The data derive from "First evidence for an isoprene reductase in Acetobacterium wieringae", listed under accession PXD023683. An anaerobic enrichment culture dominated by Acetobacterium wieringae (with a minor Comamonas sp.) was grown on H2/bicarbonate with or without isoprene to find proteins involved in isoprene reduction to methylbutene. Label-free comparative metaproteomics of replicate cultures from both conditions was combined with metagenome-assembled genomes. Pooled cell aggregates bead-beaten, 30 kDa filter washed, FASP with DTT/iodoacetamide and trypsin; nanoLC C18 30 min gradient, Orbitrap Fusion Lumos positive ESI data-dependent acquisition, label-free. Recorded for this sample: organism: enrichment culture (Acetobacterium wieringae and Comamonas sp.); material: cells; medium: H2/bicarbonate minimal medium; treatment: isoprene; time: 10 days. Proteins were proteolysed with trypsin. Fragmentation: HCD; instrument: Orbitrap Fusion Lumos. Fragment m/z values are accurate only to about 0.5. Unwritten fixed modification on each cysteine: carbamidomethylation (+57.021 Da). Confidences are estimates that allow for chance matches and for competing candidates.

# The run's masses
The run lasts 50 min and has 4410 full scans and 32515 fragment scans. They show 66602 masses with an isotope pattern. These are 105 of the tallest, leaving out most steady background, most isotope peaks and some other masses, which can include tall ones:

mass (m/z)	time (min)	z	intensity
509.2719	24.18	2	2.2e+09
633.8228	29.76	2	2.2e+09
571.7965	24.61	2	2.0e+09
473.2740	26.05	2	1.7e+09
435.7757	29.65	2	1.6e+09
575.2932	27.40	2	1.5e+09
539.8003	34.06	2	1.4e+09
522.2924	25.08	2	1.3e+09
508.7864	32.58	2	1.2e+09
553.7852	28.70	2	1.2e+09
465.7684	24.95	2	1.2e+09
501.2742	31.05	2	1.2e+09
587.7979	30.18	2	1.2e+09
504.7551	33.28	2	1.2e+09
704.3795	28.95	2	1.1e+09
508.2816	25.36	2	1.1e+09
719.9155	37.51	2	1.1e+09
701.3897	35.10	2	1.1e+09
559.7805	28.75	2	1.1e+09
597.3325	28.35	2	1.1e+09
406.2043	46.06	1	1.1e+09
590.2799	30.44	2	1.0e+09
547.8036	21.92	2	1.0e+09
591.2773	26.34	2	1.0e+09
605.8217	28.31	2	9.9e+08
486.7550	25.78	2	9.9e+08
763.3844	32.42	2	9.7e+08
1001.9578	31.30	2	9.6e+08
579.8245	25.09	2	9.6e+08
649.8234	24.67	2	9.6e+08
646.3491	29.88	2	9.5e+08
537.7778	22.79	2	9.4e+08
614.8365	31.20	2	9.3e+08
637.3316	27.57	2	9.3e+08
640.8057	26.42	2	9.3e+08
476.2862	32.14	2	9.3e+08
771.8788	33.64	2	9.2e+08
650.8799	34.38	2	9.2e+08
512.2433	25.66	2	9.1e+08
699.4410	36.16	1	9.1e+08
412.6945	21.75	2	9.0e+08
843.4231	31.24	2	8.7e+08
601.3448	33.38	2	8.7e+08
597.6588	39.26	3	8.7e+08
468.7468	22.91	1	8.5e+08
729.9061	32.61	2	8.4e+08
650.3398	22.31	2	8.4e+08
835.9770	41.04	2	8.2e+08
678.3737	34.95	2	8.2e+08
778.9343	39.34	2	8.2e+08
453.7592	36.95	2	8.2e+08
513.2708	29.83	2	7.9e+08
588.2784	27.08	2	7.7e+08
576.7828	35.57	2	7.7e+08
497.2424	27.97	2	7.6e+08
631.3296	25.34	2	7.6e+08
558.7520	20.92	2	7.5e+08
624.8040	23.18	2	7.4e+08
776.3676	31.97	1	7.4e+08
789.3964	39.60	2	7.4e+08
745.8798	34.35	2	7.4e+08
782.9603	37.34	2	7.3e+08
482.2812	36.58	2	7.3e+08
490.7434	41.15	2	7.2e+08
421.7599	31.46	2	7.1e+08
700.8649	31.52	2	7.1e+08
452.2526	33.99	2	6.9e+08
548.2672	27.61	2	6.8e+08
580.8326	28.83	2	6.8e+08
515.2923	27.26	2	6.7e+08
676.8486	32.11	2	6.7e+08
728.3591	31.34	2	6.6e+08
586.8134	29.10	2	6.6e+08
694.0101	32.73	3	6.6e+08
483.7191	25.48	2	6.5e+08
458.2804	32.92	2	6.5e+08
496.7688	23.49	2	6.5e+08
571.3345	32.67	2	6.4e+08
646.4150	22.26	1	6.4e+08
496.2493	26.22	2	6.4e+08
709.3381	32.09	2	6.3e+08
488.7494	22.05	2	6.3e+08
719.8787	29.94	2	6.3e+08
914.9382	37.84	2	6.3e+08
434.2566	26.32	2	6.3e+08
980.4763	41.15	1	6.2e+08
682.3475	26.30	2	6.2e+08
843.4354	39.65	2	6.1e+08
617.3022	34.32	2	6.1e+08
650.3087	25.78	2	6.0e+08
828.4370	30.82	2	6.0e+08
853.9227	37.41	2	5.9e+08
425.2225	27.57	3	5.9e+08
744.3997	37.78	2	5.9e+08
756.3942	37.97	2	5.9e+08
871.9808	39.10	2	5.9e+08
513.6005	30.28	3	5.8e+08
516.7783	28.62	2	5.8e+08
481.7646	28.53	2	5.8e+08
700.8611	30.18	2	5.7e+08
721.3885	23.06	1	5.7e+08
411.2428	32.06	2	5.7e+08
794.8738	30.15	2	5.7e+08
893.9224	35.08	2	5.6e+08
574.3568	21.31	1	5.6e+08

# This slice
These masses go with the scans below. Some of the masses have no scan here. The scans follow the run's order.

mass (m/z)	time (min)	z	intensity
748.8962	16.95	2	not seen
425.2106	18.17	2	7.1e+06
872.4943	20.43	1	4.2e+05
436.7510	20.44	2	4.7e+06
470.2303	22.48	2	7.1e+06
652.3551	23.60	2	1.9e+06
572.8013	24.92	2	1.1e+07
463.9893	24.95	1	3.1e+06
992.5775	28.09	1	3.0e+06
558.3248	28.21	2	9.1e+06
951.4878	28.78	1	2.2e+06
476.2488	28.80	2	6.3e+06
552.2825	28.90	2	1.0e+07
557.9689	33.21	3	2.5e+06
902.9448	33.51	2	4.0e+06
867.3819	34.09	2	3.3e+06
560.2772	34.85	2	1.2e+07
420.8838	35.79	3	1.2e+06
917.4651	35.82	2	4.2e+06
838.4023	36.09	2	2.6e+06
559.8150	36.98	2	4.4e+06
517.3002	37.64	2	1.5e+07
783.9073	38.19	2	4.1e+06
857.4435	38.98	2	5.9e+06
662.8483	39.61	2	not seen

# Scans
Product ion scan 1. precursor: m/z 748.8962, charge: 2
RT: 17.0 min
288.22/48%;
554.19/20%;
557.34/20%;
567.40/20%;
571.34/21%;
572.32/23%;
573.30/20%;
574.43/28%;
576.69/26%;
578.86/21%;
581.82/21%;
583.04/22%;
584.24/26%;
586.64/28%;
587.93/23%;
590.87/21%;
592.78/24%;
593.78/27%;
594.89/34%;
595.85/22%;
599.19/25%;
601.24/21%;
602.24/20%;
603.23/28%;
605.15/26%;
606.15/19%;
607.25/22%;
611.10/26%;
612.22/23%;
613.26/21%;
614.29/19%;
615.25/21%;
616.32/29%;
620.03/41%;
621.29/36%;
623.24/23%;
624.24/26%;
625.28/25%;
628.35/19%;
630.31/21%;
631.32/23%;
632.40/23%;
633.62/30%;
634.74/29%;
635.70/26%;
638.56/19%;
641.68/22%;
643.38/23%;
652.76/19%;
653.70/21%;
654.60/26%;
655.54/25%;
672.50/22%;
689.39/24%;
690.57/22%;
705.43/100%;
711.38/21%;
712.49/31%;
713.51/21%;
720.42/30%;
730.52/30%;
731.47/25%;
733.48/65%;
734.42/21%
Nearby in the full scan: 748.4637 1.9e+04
Possible sequences: none found

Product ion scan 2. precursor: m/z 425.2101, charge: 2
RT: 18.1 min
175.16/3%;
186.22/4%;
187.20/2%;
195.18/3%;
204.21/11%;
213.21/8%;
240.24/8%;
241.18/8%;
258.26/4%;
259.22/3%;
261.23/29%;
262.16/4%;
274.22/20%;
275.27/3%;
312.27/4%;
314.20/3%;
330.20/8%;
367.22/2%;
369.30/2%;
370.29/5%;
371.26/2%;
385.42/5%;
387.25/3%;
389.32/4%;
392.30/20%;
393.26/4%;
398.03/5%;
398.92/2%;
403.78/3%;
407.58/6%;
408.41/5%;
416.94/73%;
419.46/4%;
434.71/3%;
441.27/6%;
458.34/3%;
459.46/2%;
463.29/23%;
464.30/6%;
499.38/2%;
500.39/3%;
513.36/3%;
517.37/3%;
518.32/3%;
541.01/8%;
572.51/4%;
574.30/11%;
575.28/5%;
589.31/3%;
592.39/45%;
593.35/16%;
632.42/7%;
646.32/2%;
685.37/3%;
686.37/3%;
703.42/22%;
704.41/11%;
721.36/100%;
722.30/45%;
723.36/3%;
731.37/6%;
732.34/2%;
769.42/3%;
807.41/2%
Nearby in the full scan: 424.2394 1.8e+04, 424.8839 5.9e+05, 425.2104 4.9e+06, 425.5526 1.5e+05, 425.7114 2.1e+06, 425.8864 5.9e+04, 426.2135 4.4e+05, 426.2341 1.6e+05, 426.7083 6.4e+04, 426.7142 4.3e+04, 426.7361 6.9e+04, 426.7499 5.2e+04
Possible sequences:
  KEEAMGGK, almost certain
Fragment matches:
186.22: y2-H2O
204.21: y2
240.24: b2-H2O
241.18: b2-NH3
258.26: b2
261.23: y3
369.30: b3-H2O
370.29: b3-NH3
387.25: b3
392.30: y4
393.26: y4 isotope
441.27: b4-NH3
458.34: b4
463.29: y5
464.30: y5 isotope
574.30: y6-H2O
589.31: b5
592.39: y6
593.35: y6 isotope
646.32: b6
685.37: b7-H2O
703.42: b7
704.41: b7 isotope
721.36: y7
722.30: y7 isotope

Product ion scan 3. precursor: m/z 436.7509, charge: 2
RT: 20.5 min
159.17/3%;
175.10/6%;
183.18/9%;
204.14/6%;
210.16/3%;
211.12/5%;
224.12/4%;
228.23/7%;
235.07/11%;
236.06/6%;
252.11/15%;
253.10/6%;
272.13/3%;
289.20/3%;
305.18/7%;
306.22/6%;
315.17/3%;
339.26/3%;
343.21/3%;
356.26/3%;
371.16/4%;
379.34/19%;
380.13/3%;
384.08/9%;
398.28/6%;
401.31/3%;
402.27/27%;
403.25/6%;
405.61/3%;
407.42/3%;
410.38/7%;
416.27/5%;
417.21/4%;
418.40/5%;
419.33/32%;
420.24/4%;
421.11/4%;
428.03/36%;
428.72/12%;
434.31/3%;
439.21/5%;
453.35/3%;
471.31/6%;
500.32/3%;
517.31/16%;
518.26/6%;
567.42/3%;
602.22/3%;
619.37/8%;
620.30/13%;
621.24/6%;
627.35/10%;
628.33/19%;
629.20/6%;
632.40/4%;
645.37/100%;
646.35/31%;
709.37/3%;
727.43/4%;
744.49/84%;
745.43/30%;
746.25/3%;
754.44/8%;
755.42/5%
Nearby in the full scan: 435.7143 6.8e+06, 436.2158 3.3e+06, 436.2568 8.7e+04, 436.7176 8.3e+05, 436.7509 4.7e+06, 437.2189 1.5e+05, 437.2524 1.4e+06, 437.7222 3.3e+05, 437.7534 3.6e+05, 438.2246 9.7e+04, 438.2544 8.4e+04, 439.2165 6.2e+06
Possible sequences:
  KVQDLNR, almost certain
Fragment matches:
175.10: y1
210.16: b2-H2O
211.12: b2-NH3
228.23: b2
272.13: y2-NH3
289.20: y2
339.26: b3-NH3
356.26: b3
402.27: y3
403.25: y3 isotope
428.03: prec-H2O++
453.35: b4-H2O
471.31: b4
500.32: y4-NH3
517.31: y4
518.26: y4 isotope
567.42: b5-NH3
627.35: y5-H2O
628.33: y5-NH3
629.20: y5-NH3 isotope
645.37: y5
646.35: y5 isotope
727.43: y6-NH3
744.49: y6
745.43: y6 isotope

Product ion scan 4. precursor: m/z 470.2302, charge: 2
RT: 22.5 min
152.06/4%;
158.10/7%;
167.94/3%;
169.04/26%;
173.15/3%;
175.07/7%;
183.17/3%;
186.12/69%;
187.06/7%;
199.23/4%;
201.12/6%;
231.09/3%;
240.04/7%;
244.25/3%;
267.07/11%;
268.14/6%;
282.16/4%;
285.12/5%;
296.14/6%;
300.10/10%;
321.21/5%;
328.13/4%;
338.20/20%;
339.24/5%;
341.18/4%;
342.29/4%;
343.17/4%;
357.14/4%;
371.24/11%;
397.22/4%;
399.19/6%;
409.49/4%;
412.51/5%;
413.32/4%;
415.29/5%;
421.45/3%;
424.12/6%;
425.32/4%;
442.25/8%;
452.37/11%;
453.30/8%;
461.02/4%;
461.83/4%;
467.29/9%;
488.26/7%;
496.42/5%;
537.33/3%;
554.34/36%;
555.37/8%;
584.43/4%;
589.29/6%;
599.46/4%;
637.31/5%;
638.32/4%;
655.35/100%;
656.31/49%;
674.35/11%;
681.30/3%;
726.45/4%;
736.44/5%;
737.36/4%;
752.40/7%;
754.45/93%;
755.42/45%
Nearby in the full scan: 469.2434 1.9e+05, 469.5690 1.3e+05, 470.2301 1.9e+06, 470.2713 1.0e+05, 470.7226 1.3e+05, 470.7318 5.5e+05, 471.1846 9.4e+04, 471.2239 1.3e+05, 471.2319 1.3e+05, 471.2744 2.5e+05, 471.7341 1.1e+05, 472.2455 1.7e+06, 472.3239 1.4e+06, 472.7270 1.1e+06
Possible sequences:
  GQVTSEYR, almost certain
Fragment matches:
169.04: b2-NH3
175.07: y1
186.12: b2
267.07: b3-H2O
285.12: b3
321.21: y2-NH3
338.20: y2
467.29: y3
554.34: y4
555.37: y4 isotope
637.31: y5-H2O
655.35: y5
656.31: y5 isotope
736.44: y6-H2O
754.45: y6
755.42: y6 isotope

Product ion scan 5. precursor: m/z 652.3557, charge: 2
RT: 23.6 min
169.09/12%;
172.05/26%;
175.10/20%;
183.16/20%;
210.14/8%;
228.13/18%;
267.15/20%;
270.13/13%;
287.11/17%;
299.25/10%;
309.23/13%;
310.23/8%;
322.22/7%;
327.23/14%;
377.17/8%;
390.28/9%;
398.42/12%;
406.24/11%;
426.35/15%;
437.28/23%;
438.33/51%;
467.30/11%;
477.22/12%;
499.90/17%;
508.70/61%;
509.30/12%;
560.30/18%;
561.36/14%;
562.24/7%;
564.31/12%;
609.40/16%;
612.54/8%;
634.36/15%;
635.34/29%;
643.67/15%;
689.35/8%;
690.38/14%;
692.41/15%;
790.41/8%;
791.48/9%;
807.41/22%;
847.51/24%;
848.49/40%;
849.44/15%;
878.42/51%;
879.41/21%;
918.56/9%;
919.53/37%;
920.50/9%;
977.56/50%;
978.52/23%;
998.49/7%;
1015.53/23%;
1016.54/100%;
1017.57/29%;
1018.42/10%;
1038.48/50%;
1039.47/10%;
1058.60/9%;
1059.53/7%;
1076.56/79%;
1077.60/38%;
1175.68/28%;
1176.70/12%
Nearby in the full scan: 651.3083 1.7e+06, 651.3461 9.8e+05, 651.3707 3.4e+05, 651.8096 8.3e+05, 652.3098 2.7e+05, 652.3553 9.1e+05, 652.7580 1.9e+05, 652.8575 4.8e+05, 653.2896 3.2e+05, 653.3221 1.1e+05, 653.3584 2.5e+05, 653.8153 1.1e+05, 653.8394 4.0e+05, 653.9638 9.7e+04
Possible sequences:
  KVVVADQSACVK, almost certain
Fragment matches:
210.14: b2-H2O
228.13: b2
299.25: a3
309.23: b3-H2O
327.23: b3
398.42: a4
406.24: y3
426.35: b4
477.22: y4
564.31: y5
612.54: b6
643.67: prec-H2O++
692.41: y6
790.41: y7-NH3
807.41: y7
878.42: y8
879.41: y8 isotope
977.56: y9
978.52: y9 isotope
1058.60: b10
1076.56: y10
1077.60: y10 isotope
1175.68: y11
1176.70: y11 isotope

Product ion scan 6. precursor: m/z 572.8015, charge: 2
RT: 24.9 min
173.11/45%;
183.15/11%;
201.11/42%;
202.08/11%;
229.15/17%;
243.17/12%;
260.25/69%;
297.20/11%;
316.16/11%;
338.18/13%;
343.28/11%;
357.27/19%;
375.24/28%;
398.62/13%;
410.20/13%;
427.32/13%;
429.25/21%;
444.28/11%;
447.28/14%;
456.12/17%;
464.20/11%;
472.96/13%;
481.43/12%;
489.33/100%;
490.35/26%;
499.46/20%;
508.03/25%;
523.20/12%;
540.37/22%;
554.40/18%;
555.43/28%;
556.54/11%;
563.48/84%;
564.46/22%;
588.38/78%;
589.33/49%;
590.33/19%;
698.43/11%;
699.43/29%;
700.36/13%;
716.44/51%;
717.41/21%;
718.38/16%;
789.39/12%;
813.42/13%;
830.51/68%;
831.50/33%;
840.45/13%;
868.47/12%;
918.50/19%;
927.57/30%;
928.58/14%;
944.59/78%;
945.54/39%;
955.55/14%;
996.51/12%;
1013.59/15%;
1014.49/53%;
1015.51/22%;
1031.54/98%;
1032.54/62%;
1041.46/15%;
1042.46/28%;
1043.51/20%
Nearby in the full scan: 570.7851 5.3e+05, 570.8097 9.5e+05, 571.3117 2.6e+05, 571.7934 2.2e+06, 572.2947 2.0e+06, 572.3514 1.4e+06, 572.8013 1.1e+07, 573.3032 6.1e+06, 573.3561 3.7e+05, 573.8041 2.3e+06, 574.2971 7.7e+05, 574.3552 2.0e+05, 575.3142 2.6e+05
Possible sequences:
  LSNNQVNDLK, almost certain
Fragment matches:
173.11: a2
183.15: b2-H2O
201.11: b2
243.17: y2-NH3
260.25: y2
297.20: b3-H2O
357.27: y3-H2O
375.24: y3
429.25: b4
472.96: y8++
489.33: y4
490.35: y4 isotope
540.37: b5-NH3
588.38: y5
698.43: y6-H2O
699.43: y6-NH3
700.36: y6-NH3 isotope
716.44: y6
717.41: y6 isotope
813.42: y7-NH3
830.51: y7
831.50: y7 isotope
868.47: b8-NH3
944.59: y8
945.54: y8 isotope
1013.59: y9-H2O
1031.54: y9
1032.54: y9 isotope

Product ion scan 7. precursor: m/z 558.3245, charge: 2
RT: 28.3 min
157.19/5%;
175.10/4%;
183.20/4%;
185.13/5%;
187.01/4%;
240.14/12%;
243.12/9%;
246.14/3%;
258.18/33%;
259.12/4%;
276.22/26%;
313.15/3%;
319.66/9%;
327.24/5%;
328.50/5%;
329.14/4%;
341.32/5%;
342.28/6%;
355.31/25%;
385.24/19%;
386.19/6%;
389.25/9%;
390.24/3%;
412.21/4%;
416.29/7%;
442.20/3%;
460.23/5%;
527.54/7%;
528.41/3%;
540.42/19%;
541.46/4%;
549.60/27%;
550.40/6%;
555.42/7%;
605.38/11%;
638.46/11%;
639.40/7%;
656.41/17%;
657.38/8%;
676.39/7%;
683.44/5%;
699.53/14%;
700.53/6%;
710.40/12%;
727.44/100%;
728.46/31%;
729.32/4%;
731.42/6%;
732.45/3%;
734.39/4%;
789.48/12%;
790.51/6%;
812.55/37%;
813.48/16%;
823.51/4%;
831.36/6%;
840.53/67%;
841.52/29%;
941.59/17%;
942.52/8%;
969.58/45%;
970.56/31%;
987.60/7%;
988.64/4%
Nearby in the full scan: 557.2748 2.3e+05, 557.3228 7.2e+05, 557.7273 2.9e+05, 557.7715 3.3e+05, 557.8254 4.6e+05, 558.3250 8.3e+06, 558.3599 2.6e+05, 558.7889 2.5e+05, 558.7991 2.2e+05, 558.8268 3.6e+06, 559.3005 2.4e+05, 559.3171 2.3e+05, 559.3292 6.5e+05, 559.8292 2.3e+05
Possible sequences:
  RIDGITAIEK, almost certain
Fragment matches:
258.18: y2-H2O
276.22: y2
385.24: b3
386.19: b3 isotope
389.25: y3
390.24: y3 isotope
460.23: y4
549.60: prec-H2O++
555.42: b5
638.46: b6-H2O
656.41: b6
710.40: b7-NH3
727.44: b7
728.46: b7 isotope
731.42: y7
732.45: y7 isotope
812.55: a8
823.51: b8-NH3
840.53: b8
841.52: b8 isotope
941.59: y9-H2O or a9
969.58: b9
970.56: b9 isotope

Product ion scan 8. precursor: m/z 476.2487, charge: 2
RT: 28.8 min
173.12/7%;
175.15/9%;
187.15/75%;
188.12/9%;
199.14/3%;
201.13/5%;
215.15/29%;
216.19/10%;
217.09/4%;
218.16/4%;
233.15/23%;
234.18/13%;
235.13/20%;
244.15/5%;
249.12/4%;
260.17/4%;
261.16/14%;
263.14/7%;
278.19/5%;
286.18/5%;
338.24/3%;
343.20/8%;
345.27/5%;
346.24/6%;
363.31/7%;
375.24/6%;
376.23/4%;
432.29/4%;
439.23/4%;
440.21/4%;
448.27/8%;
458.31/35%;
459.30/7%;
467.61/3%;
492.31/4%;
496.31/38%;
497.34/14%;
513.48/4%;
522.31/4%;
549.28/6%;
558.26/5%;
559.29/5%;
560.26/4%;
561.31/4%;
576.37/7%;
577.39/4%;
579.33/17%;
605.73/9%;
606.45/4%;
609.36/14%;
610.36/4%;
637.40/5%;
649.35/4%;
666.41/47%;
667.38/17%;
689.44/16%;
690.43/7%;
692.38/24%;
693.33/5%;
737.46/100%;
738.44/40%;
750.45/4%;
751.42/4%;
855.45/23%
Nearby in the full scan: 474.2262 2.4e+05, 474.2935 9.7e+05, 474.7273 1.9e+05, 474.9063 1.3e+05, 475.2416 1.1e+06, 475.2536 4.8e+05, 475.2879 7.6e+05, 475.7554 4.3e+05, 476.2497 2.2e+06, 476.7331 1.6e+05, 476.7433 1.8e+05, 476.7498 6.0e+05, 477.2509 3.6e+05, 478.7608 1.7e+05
Possible sequences:
  DVAGLGTYR, almost certain
Fragment matches:
175.15: y1
187.15: a2
215.15: b2
286.18: b3
338.24: y2
343.20: b4
439.23: y3
496.31: y4
497.34: y4 isotope
609.36: y5
610.36: y5 isotope
649.35: y6-NH3
666.41: y6
667.38: y6 isotope
737.46: y7
738.44: y7 isotope

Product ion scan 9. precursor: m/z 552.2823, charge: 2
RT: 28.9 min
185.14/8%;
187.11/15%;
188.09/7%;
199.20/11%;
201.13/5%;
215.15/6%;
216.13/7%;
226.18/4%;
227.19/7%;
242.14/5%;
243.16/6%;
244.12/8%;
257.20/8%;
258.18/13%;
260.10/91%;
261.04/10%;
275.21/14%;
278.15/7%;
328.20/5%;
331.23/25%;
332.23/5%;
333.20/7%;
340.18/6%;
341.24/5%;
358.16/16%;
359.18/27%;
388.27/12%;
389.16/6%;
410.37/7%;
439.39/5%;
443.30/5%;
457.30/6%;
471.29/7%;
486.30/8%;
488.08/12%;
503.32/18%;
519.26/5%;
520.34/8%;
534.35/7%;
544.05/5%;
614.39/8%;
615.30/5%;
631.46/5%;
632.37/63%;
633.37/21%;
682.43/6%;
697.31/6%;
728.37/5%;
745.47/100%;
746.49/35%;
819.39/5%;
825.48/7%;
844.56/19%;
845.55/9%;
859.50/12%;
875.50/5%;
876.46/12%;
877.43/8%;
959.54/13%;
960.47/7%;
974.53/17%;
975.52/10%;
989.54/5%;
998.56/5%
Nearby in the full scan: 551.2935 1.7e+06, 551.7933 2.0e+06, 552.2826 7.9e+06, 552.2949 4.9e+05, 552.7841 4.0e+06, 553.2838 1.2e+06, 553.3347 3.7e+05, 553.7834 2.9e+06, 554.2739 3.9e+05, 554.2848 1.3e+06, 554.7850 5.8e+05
Possible sequences:
  SGDVIEDIQK, almost certain
Fragment matches:
242.14: b3-H2O
257.20: y2-H2O
258.18: y2-NH3
260.10: b3
275.21: y2
331.23: a4
359.18: b4
388.27: y3
486.30: y4-NH3
503.32: y4
614.39: y5-H2O
632.37: y5
633.37: y5 isotope
728.37: y6-NH3
745.47: y6
746.49: y6 isotope
844.56: y7
845.55: y7 isotope
959.54: y8
960.47: y8 isotope
998.56: y9-H2O

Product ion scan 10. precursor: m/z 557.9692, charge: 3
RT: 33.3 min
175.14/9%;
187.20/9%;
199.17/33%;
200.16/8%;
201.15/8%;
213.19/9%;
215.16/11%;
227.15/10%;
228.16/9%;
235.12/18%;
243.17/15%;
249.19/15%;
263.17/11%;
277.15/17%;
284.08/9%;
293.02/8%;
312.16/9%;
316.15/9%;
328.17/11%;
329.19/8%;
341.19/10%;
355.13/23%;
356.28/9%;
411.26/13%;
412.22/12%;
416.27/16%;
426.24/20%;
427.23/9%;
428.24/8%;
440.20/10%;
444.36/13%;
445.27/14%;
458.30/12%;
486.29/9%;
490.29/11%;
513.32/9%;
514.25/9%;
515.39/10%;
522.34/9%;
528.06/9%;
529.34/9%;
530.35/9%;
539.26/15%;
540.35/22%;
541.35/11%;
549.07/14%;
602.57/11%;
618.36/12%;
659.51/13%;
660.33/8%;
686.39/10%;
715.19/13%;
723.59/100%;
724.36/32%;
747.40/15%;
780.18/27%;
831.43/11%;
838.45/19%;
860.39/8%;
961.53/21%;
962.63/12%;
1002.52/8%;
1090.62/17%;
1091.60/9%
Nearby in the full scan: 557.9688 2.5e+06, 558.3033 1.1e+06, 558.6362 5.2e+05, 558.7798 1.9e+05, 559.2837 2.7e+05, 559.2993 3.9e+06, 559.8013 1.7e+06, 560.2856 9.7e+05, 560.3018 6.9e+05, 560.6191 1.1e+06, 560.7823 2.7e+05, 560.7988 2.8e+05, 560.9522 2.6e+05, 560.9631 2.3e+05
Possible sequences:
  LLGANLETIEKAEDR, almost certain
Fragment matches:
175.14: y1
199.17: a2
227.15: b2
490.29: y4
528.06: b10++
602.57: y10++
618.36: y5
659.51: y11++
723.59: y13++
747.40: y6
780.18: y14++
860.39: y7
961.53: y8
962.63: y8 isotope
1090.62: y9
1091.60: y9 isotope

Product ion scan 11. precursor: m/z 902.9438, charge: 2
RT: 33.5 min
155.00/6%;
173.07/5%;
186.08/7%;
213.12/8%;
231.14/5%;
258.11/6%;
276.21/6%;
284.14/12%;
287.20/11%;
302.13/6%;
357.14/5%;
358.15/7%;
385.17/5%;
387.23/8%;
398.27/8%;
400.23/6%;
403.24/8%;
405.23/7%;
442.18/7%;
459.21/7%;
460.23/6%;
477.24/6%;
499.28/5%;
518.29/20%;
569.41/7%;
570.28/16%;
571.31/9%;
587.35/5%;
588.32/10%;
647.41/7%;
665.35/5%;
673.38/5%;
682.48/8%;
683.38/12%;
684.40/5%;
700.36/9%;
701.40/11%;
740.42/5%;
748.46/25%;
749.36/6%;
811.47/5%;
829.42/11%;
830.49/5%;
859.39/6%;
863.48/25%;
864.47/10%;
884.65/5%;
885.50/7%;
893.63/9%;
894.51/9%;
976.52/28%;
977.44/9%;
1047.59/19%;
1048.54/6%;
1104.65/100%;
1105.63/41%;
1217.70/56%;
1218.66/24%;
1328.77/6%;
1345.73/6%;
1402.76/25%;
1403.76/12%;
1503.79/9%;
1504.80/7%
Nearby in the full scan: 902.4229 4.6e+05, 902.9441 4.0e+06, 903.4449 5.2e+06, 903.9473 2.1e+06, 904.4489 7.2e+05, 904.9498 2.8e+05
Possible sequences:
  ATETGQLGALDTELEEK, almost certain
Fragment matches:
155.00: b2-H2O
173.07: b2
258.11: y2-H2O
276.21: y2
284.14: b3-H2O
302.13: b3
385.17: b4-H2O
387.23: y3-H2O
403.24: b4
405.23: y3
442.18: b5-H2O
460.23: b5
518.29: y4
570.28: b6-H2O
588.32: b6
647.41: y5
683.38: b7-H2O
701.40: b7
740.42: b8-H2O
748.46: y6
749.36: y6 isotope
811.47: b9-H2O
829.42: b9
830.49: b9 isotope
863.48: y7
864.47: y7 isotope
976.52: y8
977.44: y8 isotope
1047.59: y9
1048.54: y9 isotope
1104.65: y10
1105.63: y10 isotope
1217.70: y11
1218.66: y11 isotope
1328.77: y12-NH3
1345.73: y12
1402.76: y13
1403.76: y13 isotope
1503.79: y14
1504.80: y14 isotope

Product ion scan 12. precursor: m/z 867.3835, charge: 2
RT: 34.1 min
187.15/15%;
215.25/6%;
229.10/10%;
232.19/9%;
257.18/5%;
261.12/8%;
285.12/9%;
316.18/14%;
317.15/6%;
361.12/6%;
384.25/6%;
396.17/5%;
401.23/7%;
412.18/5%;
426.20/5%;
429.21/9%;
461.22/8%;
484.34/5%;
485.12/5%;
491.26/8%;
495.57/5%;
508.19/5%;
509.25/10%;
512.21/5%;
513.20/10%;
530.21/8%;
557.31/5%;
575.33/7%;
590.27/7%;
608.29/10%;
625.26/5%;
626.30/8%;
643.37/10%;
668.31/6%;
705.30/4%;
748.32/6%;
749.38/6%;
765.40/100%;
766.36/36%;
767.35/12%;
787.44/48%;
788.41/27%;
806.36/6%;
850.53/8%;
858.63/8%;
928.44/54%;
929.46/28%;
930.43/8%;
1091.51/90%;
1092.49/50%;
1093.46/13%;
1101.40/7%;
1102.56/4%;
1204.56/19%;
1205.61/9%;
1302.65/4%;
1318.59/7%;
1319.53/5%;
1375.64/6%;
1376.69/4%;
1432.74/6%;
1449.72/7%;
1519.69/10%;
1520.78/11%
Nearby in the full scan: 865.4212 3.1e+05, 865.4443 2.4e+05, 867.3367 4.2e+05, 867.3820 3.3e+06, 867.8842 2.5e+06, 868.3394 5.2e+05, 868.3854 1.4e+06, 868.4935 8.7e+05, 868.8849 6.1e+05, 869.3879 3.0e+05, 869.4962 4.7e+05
Possible sequences:
  DVSGGNIYYPCFEGR, almost certain
Fragment matches:
187.15: a2
232.19: y2
285.12: b3-NH3
361.12: y3
491.26: y4-NH3
508.19: y4
512.21: b6-H2O
513.20: b6-NH3
530.21: b6
625.26: b7-H2O
626.30: b7-NH3
643.37: b7
668.31: y5
748.32: y6-NH3
765.40: y6
766.36: y6 isotope
806.36: b8
858.63: prec-H2O++
928.44: y7
929.46: y7 isotope
1091.51: y8
1092.49: y8 isotope
1204.56: y9
1205.61: y9 isotope
1318.59: y10
1319.53: y10 isotope
1375.64: y11
1376.69: y11 isotope
1432.74: y12
1519.69: y13
1520.78: y13 isotope

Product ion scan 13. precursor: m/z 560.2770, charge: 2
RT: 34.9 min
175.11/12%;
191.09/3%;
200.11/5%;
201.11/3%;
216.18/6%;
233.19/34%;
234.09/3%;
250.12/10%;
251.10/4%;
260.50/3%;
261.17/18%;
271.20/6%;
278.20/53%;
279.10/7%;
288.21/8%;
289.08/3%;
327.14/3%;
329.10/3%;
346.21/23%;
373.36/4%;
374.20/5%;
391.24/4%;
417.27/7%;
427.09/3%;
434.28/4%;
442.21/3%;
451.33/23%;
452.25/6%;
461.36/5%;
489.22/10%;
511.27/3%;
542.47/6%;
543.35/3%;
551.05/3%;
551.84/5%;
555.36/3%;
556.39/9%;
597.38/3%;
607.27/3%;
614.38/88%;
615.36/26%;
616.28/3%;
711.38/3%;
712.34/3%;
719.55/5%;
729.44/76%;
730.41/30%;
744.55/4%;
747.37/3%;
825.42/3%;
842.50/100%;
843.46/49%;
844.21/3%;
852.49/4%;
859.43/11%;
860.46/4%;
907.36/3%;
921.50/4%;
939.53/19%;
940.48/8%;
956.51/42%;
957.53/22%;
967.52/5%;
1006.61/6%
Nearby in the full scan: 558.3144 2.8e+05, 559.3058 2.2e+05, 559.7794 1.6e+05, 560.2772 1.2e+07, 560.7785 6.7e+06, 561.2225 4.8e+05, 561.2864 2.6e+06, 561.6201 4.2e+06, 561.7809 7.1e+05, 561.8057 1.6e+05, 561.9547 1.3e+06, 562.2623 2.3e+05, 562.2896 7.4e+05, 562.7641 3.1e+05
Possible sequences:
  YNLDYYLR, almost certain
Fragment matches:
175.11: y1
250.12: a2
261.17: b2-NH3
271.20: y2-NH3
278.20: b2
288.21: y2
373.36: b3-H2O
374.20: b3-NH3
391.24: b3
434.28: y3-NH3
451.33: y3
452.25: y3 isotope
489.22: b4-NH3
597.38: y4-NH3
614.38: y4
615.36: y4 isotope
711.38: y5-H2O
712.34: y5-NH3
729.44: y5
730.41: y5 isotope
825.42: y6-NH3
842.50: y6
843.46: y6 isotope
939.53: y7-NH3
940.48: y7-NH3 isotope
956.51: y7
957.53: y7 isotope

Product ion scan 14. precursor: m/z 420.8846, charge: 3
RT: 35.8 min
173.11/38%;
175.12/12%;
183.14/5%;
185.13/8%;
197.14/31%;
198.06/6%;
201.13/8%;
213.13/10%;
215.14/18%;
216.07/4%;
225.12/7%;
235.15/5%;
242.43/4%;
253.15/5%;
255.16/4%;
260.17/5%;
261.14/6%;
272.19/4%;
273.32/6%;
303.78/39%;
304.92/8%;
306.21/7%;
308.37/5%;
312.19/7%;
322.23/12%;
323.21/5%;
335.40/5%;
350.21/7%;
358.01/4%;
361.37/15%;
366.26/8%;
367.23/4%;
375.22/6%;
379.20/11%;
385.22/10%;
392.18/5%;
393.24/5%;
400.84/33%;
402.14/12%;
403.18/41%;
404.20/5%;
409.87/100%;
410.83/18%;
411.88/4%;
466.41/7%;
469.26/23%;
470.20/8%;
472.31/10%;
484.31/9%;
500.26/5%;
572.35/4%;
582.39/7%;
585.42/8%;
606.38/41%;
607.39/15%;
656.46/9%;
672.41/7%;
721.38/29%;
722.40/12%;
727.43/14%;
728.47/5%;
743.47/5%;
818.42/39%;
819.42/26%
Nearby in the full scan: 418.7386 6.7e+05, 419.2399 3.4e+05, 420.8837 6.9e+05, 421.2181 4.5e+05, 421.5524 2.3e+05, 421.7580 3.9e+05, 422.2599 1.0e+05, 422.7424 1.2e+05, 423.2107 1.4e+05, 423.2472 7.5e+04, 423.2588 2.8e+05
Possible sequences:
  ELSLPDHFFR, almost certain
Fragment matches:
175.12: y1
215.14: a2
225.12: b2-H2O
303.78: y4++
312.19: b3-H2O
322.23: y2
361.37: y5++
400.84: y6-H2O++
409.87: y6++
466.41: y7++
469.26: y3
606.38: y4
607.39: y4 isotope
721.38: y5
722.40: y5 isotope
818.42: y6
819.42: y6 isotope

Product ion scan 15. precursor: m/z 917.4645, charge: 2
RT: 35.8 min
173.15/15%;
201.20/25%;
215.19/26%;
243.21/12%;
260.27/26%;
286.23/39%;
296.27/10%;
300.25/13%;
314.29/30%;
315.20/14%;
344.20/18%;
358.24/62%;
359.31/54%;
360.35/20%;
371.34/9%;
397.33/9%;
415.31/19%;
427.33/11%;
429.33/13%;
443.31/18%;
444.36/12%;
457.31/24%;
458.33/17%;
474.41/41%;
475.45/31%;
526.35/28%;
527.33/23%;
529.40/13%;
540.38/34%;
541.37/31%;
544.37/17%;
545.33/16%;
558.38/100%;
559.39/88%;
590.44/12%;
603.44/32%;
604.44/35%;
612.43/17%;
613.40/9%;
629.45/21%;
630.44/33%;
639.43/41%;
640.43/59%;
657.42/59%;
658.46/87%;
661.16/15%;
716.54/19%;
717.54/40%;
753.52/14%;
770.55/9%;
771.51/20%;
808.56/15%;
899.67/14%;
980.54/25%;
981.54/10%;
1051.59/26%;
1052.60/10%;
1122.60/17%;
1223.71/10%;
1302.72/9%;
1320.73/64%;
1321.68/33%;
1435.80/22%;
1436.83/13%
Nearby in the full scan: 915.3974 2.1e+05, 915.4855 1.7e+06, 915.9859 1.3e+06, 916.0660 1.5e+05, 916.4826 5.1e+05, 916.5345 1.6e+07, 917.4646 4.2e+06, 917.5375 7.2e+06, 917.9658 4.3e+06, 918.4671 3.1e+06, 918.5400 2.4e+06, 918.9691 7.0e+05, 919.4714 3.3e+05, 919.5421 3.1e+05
Possible sequences:
  VDAIDPTAAGDAFTGTLAK, almost certain
Fragment matches:
201.20: y2-NH3
215.19: b2
286.23: b3
314.29: y3-NH3
371.34: a4
415.31: y4-NH3
526.35: y11++
590.44: y6
612.43: y13++
661.16: y14++
808.56: y8
980.54: y10
981.54: y10 isotope
1051.59: y11
1052.60: y11 isotope
1122.60: y12
1223.71: y13
1302.72: y14-H2O
1320.73: y14
1321.68: y14 isotope
1435.80: y15
1436.83: y15 isotope

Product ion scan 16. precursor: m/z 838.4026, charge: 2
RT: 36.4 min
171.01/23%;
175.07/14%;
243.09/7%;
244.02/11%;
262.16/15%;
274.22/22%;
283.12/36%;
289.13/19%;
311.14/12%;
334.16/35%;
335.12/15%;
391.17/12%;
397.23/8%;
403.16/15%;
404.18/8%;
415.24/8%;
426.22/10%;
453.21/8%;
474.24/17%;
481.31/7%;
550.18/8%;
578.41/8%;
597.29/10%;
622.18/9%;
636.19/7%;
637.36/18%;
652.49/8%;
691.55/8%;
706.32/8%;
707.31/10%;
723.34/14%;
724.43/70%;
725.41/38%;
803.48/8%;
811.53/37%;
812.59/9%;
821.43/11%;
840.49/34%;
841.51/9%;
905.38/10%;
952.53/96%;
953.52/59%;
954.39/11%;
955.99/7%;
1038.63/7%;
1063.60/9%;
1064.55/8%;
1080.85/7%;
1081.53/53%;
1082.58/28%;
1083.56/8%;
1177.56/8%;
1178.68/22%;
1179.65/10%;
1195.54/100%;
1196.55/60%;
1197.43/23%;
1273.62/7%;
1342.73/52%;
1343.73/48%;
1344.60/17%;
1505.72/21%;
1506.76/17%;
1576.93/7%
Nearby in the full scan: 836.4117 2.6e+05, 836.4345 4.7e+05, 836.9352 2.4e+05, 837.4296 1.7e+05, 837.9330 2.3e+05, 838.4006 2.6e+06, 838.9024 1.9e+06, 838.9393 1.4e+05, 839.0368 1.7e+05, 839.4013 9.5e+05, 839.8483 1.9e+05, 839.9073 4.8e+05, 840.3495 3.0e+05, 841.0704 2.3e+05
Possible sequences:
  VAYFNELDSYAEVR, almost certain
Fragment matches:
171.01: b2
175.07: y1
274.22: y2
334.16: b3
403.16: y3
453.21: a4
474.24: y4
481.31: b4
578.41: b5-NH3
637.36: y5
706.32: b6-H2O
707.31: b6-NH3
724.43: y6
725.41: y6 isotope
821.43: y7-H2O
952.53: y8
953.52: y8 isotope
1063.60: y9-H2O
1081.53: y9
1082.58: y9 isotope
1177.56: y10-H2O
1195.54: y10
1196.55: y10 isotope
1273.62: b11
1342.73: y11
1343.73: y11 isotope
1505.72: y12
1506.76: y12 isotope
1576.93: y13

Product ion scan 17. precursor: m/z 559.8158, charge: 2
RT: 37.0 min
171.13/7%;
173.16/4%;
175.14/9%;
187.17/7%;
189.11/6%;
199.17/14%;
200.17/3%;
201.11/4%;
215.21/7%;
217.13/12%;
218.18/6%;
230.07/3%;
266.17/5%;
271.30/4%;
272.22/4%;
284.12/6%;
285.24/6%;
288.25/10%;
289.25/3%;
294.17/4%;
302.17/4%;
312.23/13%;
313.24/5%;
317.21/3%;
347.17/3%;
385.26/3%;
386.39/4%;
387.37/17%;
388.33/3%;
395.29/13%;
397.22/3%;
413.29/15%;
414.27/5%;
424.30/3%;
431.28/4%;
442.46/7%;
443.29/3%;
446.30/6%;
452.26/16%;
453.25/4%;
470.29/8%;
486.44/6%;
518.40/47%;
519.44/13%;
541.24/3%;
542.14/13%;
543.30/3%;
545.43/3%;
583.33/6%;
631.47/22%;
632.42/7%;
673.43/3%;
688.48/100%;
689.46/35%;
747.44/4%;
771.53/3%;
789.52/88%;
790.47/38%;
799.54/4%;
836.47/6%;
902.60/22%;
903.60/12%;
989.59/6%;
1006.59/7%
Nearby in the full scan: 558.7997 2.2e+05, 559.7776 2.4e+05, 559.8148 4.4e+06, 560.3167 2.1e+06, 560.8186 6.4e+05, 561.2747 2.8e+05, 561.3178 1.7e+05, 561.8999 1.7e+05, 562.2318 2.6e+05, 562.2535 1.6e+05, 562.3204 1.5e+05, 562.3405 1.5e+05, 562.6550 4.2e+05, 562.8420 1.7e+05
Possible sequences:
  ESLTGLMVIR, almost certain
Fragment matches:
175.14: y1
189.11: a2
199.17: b2-H2O
217.13: b2
271.30: y2-NH3
288.25: y2
302.17: a3
312.23: b3-H2O
387.37: y3
388.33: y3 isotope
395.29: y7++
413.29: b4-H2O
431.28: b4
452.26: y8++
470.29: b5-H2O
518.40: y4
519.44: y4 isotope
583.33: b6-H2O
631.47: y5
632.42: y5 isotope
688.48: y6
689.46: y6 isotope
771.53: y7-H2O
789.52: y7
790.47: y7 isotope
902.60: y8
903.60: y8 isotope
989.59: y9

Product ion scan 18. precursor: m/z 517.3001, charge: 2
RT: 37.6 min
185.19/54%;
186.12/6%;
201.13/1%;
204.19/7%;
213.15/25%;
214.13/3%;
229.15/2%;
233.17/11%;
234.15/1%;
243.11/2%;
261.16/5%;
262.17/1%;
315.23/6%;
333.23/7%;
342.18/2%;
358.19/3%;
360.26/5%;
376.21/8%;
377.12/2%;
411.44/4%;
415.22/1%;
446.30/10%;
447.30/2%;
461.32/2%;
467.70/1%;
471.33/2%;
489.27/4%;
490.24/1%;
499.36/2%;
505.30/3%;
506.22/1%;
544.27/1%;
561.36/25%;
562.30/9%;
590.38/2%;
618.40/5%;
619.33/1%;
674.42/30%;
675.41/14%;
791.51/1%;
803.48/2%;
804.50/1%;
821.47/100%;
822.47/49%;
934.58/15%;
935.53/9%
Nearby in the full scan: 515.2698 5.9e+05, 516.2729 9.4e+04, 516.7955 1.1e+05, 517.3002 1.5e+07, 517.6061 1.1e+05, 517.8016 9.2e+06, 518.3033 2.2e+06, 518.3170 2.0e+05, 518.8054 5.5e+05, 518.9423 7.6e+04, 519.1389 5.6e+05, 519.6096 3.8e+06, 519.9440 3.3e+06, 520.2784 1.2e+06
Possible sequences:
  VLFIDLEGK, almost certain
Fragment matches:
185.19: a2
204.19: y2
213.15: b2
315.23: y3-H2O
333.23: y3
360.26: b3
411.44: y7++
446.30: y4
447.30: y4 isotope
561.36: y5
562.30: y5 isotope
674.42: y6
675.41: y6 isotope
821.47: y7
822.47: y7 isotope
934.58: y8
935.53: y8 isotope

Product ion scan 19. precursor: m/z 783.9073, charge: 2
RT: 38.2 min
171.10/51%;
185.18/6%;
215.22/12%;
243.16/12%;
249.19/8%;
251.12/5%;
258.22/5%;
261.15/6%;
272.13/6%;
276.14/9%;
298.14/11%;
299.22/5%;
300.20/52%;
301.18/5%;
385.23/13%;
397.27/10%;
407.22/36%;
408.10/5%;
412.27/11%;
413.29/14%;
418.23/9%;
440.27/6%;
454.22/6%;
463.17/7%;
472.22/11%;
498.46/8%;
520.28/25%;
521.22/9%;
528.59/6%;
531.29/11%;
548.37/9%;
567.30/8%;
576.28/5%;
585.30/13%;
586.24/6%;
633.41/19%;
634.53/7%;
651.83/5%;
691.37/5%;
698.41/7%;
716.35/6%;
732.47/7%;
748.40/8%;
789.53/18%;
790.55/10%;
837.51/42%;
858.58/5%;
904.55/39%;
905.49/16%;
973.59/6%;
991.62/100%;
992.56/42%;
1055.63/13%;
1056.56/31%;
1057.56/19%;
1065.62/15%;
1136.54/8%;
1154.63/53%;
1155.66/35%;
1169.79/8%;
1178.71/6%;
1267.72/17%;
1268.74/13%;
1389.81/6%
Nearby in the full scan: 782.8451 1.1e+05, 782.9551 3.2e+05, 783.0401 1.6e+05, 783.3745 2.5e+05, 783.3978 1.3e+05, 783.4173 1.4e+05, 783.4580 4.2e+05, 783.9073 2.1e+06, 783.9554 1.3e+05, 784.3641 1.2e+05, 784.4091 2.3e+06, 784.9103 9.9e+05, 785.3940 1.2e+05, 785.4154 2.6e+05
Possible sequences:
  GLELYSN(+0.98)GVLIMEK, almost certain
Fragment matches:
171.10: b2
258.22: y2-H2O
272.13: a3
276.14: y2
300.20: b3
385.23: a4
407.22: y3
408.10: y3 isotope
413.29: b4
520.28: y4
521.22: y4 isotope
548.37: a5
576.28: b5
633.41: y5
732.47: y6
789.53: y7
790.55: y7 isotope
904.55: y8
905.49: y8 isotope
973.59: y9-H2O
991.62: y9
992.56: y9 isotope
1136.54: y10-H2O
1154.63: y10
1155.66: y10 isotope
1267.72: y11
1268.74: y11 isotope

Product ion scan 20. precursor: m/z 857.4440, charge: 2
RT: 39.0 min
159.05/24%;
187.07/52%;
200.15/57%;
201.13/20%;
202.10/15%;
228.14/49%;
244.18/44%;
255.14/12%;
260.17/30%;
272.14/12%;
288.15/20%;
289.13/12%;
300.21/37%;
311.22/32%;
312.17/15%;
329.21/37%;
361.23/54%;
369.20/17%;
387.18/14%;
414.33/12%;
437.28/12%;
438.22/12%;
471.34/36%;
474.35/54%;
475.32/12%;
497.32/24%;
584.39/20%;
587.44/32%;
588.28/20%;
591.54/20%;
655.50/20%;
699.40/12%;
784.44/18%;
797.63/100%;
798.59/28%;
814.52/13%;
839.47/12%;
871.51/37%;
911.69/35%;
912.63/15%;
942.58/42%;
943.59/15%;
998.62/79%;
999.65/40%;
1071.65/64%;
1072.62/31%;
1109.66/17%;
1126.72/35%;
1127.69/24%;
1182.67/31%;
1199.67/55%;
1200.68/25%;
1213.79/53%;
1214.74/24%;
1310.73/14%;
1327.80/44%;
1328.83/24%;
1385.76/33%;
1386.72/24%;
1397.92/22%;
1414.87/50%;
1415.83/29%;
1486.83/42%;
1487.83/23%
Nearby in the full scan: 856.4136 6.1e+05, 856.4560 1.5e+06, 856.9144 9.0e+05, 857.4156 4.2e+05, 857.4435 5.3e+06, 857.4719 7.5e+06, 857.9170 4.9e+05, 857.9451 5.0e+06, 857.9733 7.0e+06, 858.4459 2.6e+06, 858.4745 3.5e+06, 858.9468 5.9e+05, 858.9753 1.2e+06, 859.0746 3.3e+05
Possible sequences:
  NITWQEASEALGGLPK, almost certain
Fragment matches:
159.05: imm(W)
200.15: a2
228.14: b2
244.18: y2
311.22: b3-H2O
329.21: b3
414.33: y4
471.34: y5
497.32: b4-H2O
584.39: y6
591.54: y12-H2O++
655.50: y7
784.44: y8
871.51: y9
942.58: y10
943.59: y10 isotope
1071.65: y11
1072.62: y11 isotope
1199.67: y12
1200.68: y12 isotope
1385.76: y13
1386.72: y13 isotope
1486.83: y14
1487.83: y14 isotope

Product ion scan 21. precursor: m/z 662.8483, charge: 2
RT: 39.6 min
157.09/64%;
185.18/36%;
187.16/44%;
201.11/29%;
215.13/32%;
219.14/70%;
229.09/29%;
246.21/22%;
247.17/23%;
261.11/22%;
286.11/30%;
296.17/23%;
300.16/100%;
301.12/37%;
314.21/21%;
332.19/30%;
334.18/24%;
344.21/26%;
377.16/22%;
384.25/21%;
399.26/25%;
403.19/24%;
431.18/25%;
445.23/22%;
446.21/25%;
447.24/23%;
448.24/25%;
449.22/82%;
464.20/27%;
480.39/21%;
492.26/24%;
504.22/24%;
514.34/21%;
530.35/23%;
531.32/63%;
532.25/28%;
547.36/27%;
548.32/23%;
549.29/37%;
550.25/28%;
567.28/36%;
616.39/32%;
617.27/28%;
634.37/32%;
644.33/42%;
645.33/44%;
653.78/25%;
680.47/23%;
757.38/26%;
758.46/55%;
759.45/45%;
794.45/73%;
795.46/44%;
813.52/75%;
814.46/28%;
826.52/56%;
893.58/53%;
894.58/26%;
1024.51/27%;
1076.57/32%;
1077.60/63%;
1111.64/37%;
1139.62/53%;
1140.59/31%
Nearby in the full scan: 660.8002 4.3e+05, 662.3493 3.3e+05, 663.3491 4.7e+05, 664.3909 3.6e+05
Possible sequences:
  ALDMVNLSSFVK via the M+1 peak, highly likely
Fragment matches:
157.09: a2
185.18: b2
229.09: y2-NH3
246.21: y2
300.16: b3
403.19: a4
431.18: b4
480.39: y4
530.35: b5
567.28: y5
644.33: b6
680.47: y6
757.38: b7
794.45: y7
795.46: y7 isotope
893.58: y8
894.58: y8 isotope
1024.51: y9
1139.62: y10
1140.59: y10 isotope

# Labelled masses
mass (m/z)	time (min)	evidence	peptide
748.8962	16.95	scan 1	unknown
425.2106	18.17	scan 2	KEEAMGGK
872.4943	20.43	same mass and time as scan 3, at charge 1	KVQDLNR
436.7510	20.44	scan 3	KVQDLNR
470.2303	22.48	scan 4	GQVTSEYR
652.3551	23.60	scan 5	KVVVADQSACVK
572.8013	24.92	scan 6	LSNNQVNDLK
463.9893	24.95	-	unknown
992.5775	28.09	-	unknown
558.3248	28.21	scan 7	RIDGITAIEK
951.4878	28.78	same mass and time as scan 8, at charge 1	DVAGLGTYR
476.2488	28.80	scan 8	DVAGLGTYR
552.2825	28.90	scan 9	SGDVIEDIQK
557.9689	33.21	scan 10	LLGANLETIEKAEDR
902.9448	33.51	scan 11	ATETGQLGALDTELEEK
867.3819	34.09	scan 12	DVSGGNIYYPCFEGR
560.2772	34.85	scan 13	YNLDYYLR
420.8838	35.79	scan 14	ELSLPDHFFR
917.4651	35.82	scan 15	VDAIDPTAAGDAFTGTLAK
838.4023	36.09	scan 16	VAYFNELDSYAEVR
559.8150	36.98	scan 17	ESLTGLMVIR
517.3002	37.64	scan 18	VLFIDLEGK
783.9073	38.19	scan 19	GLELYSN(+0.98)GVLIMEK
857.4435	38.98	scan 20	NITWQEASEALGGLPK
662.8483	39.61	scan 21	ALDMVNLSSFVK via the M+1 peak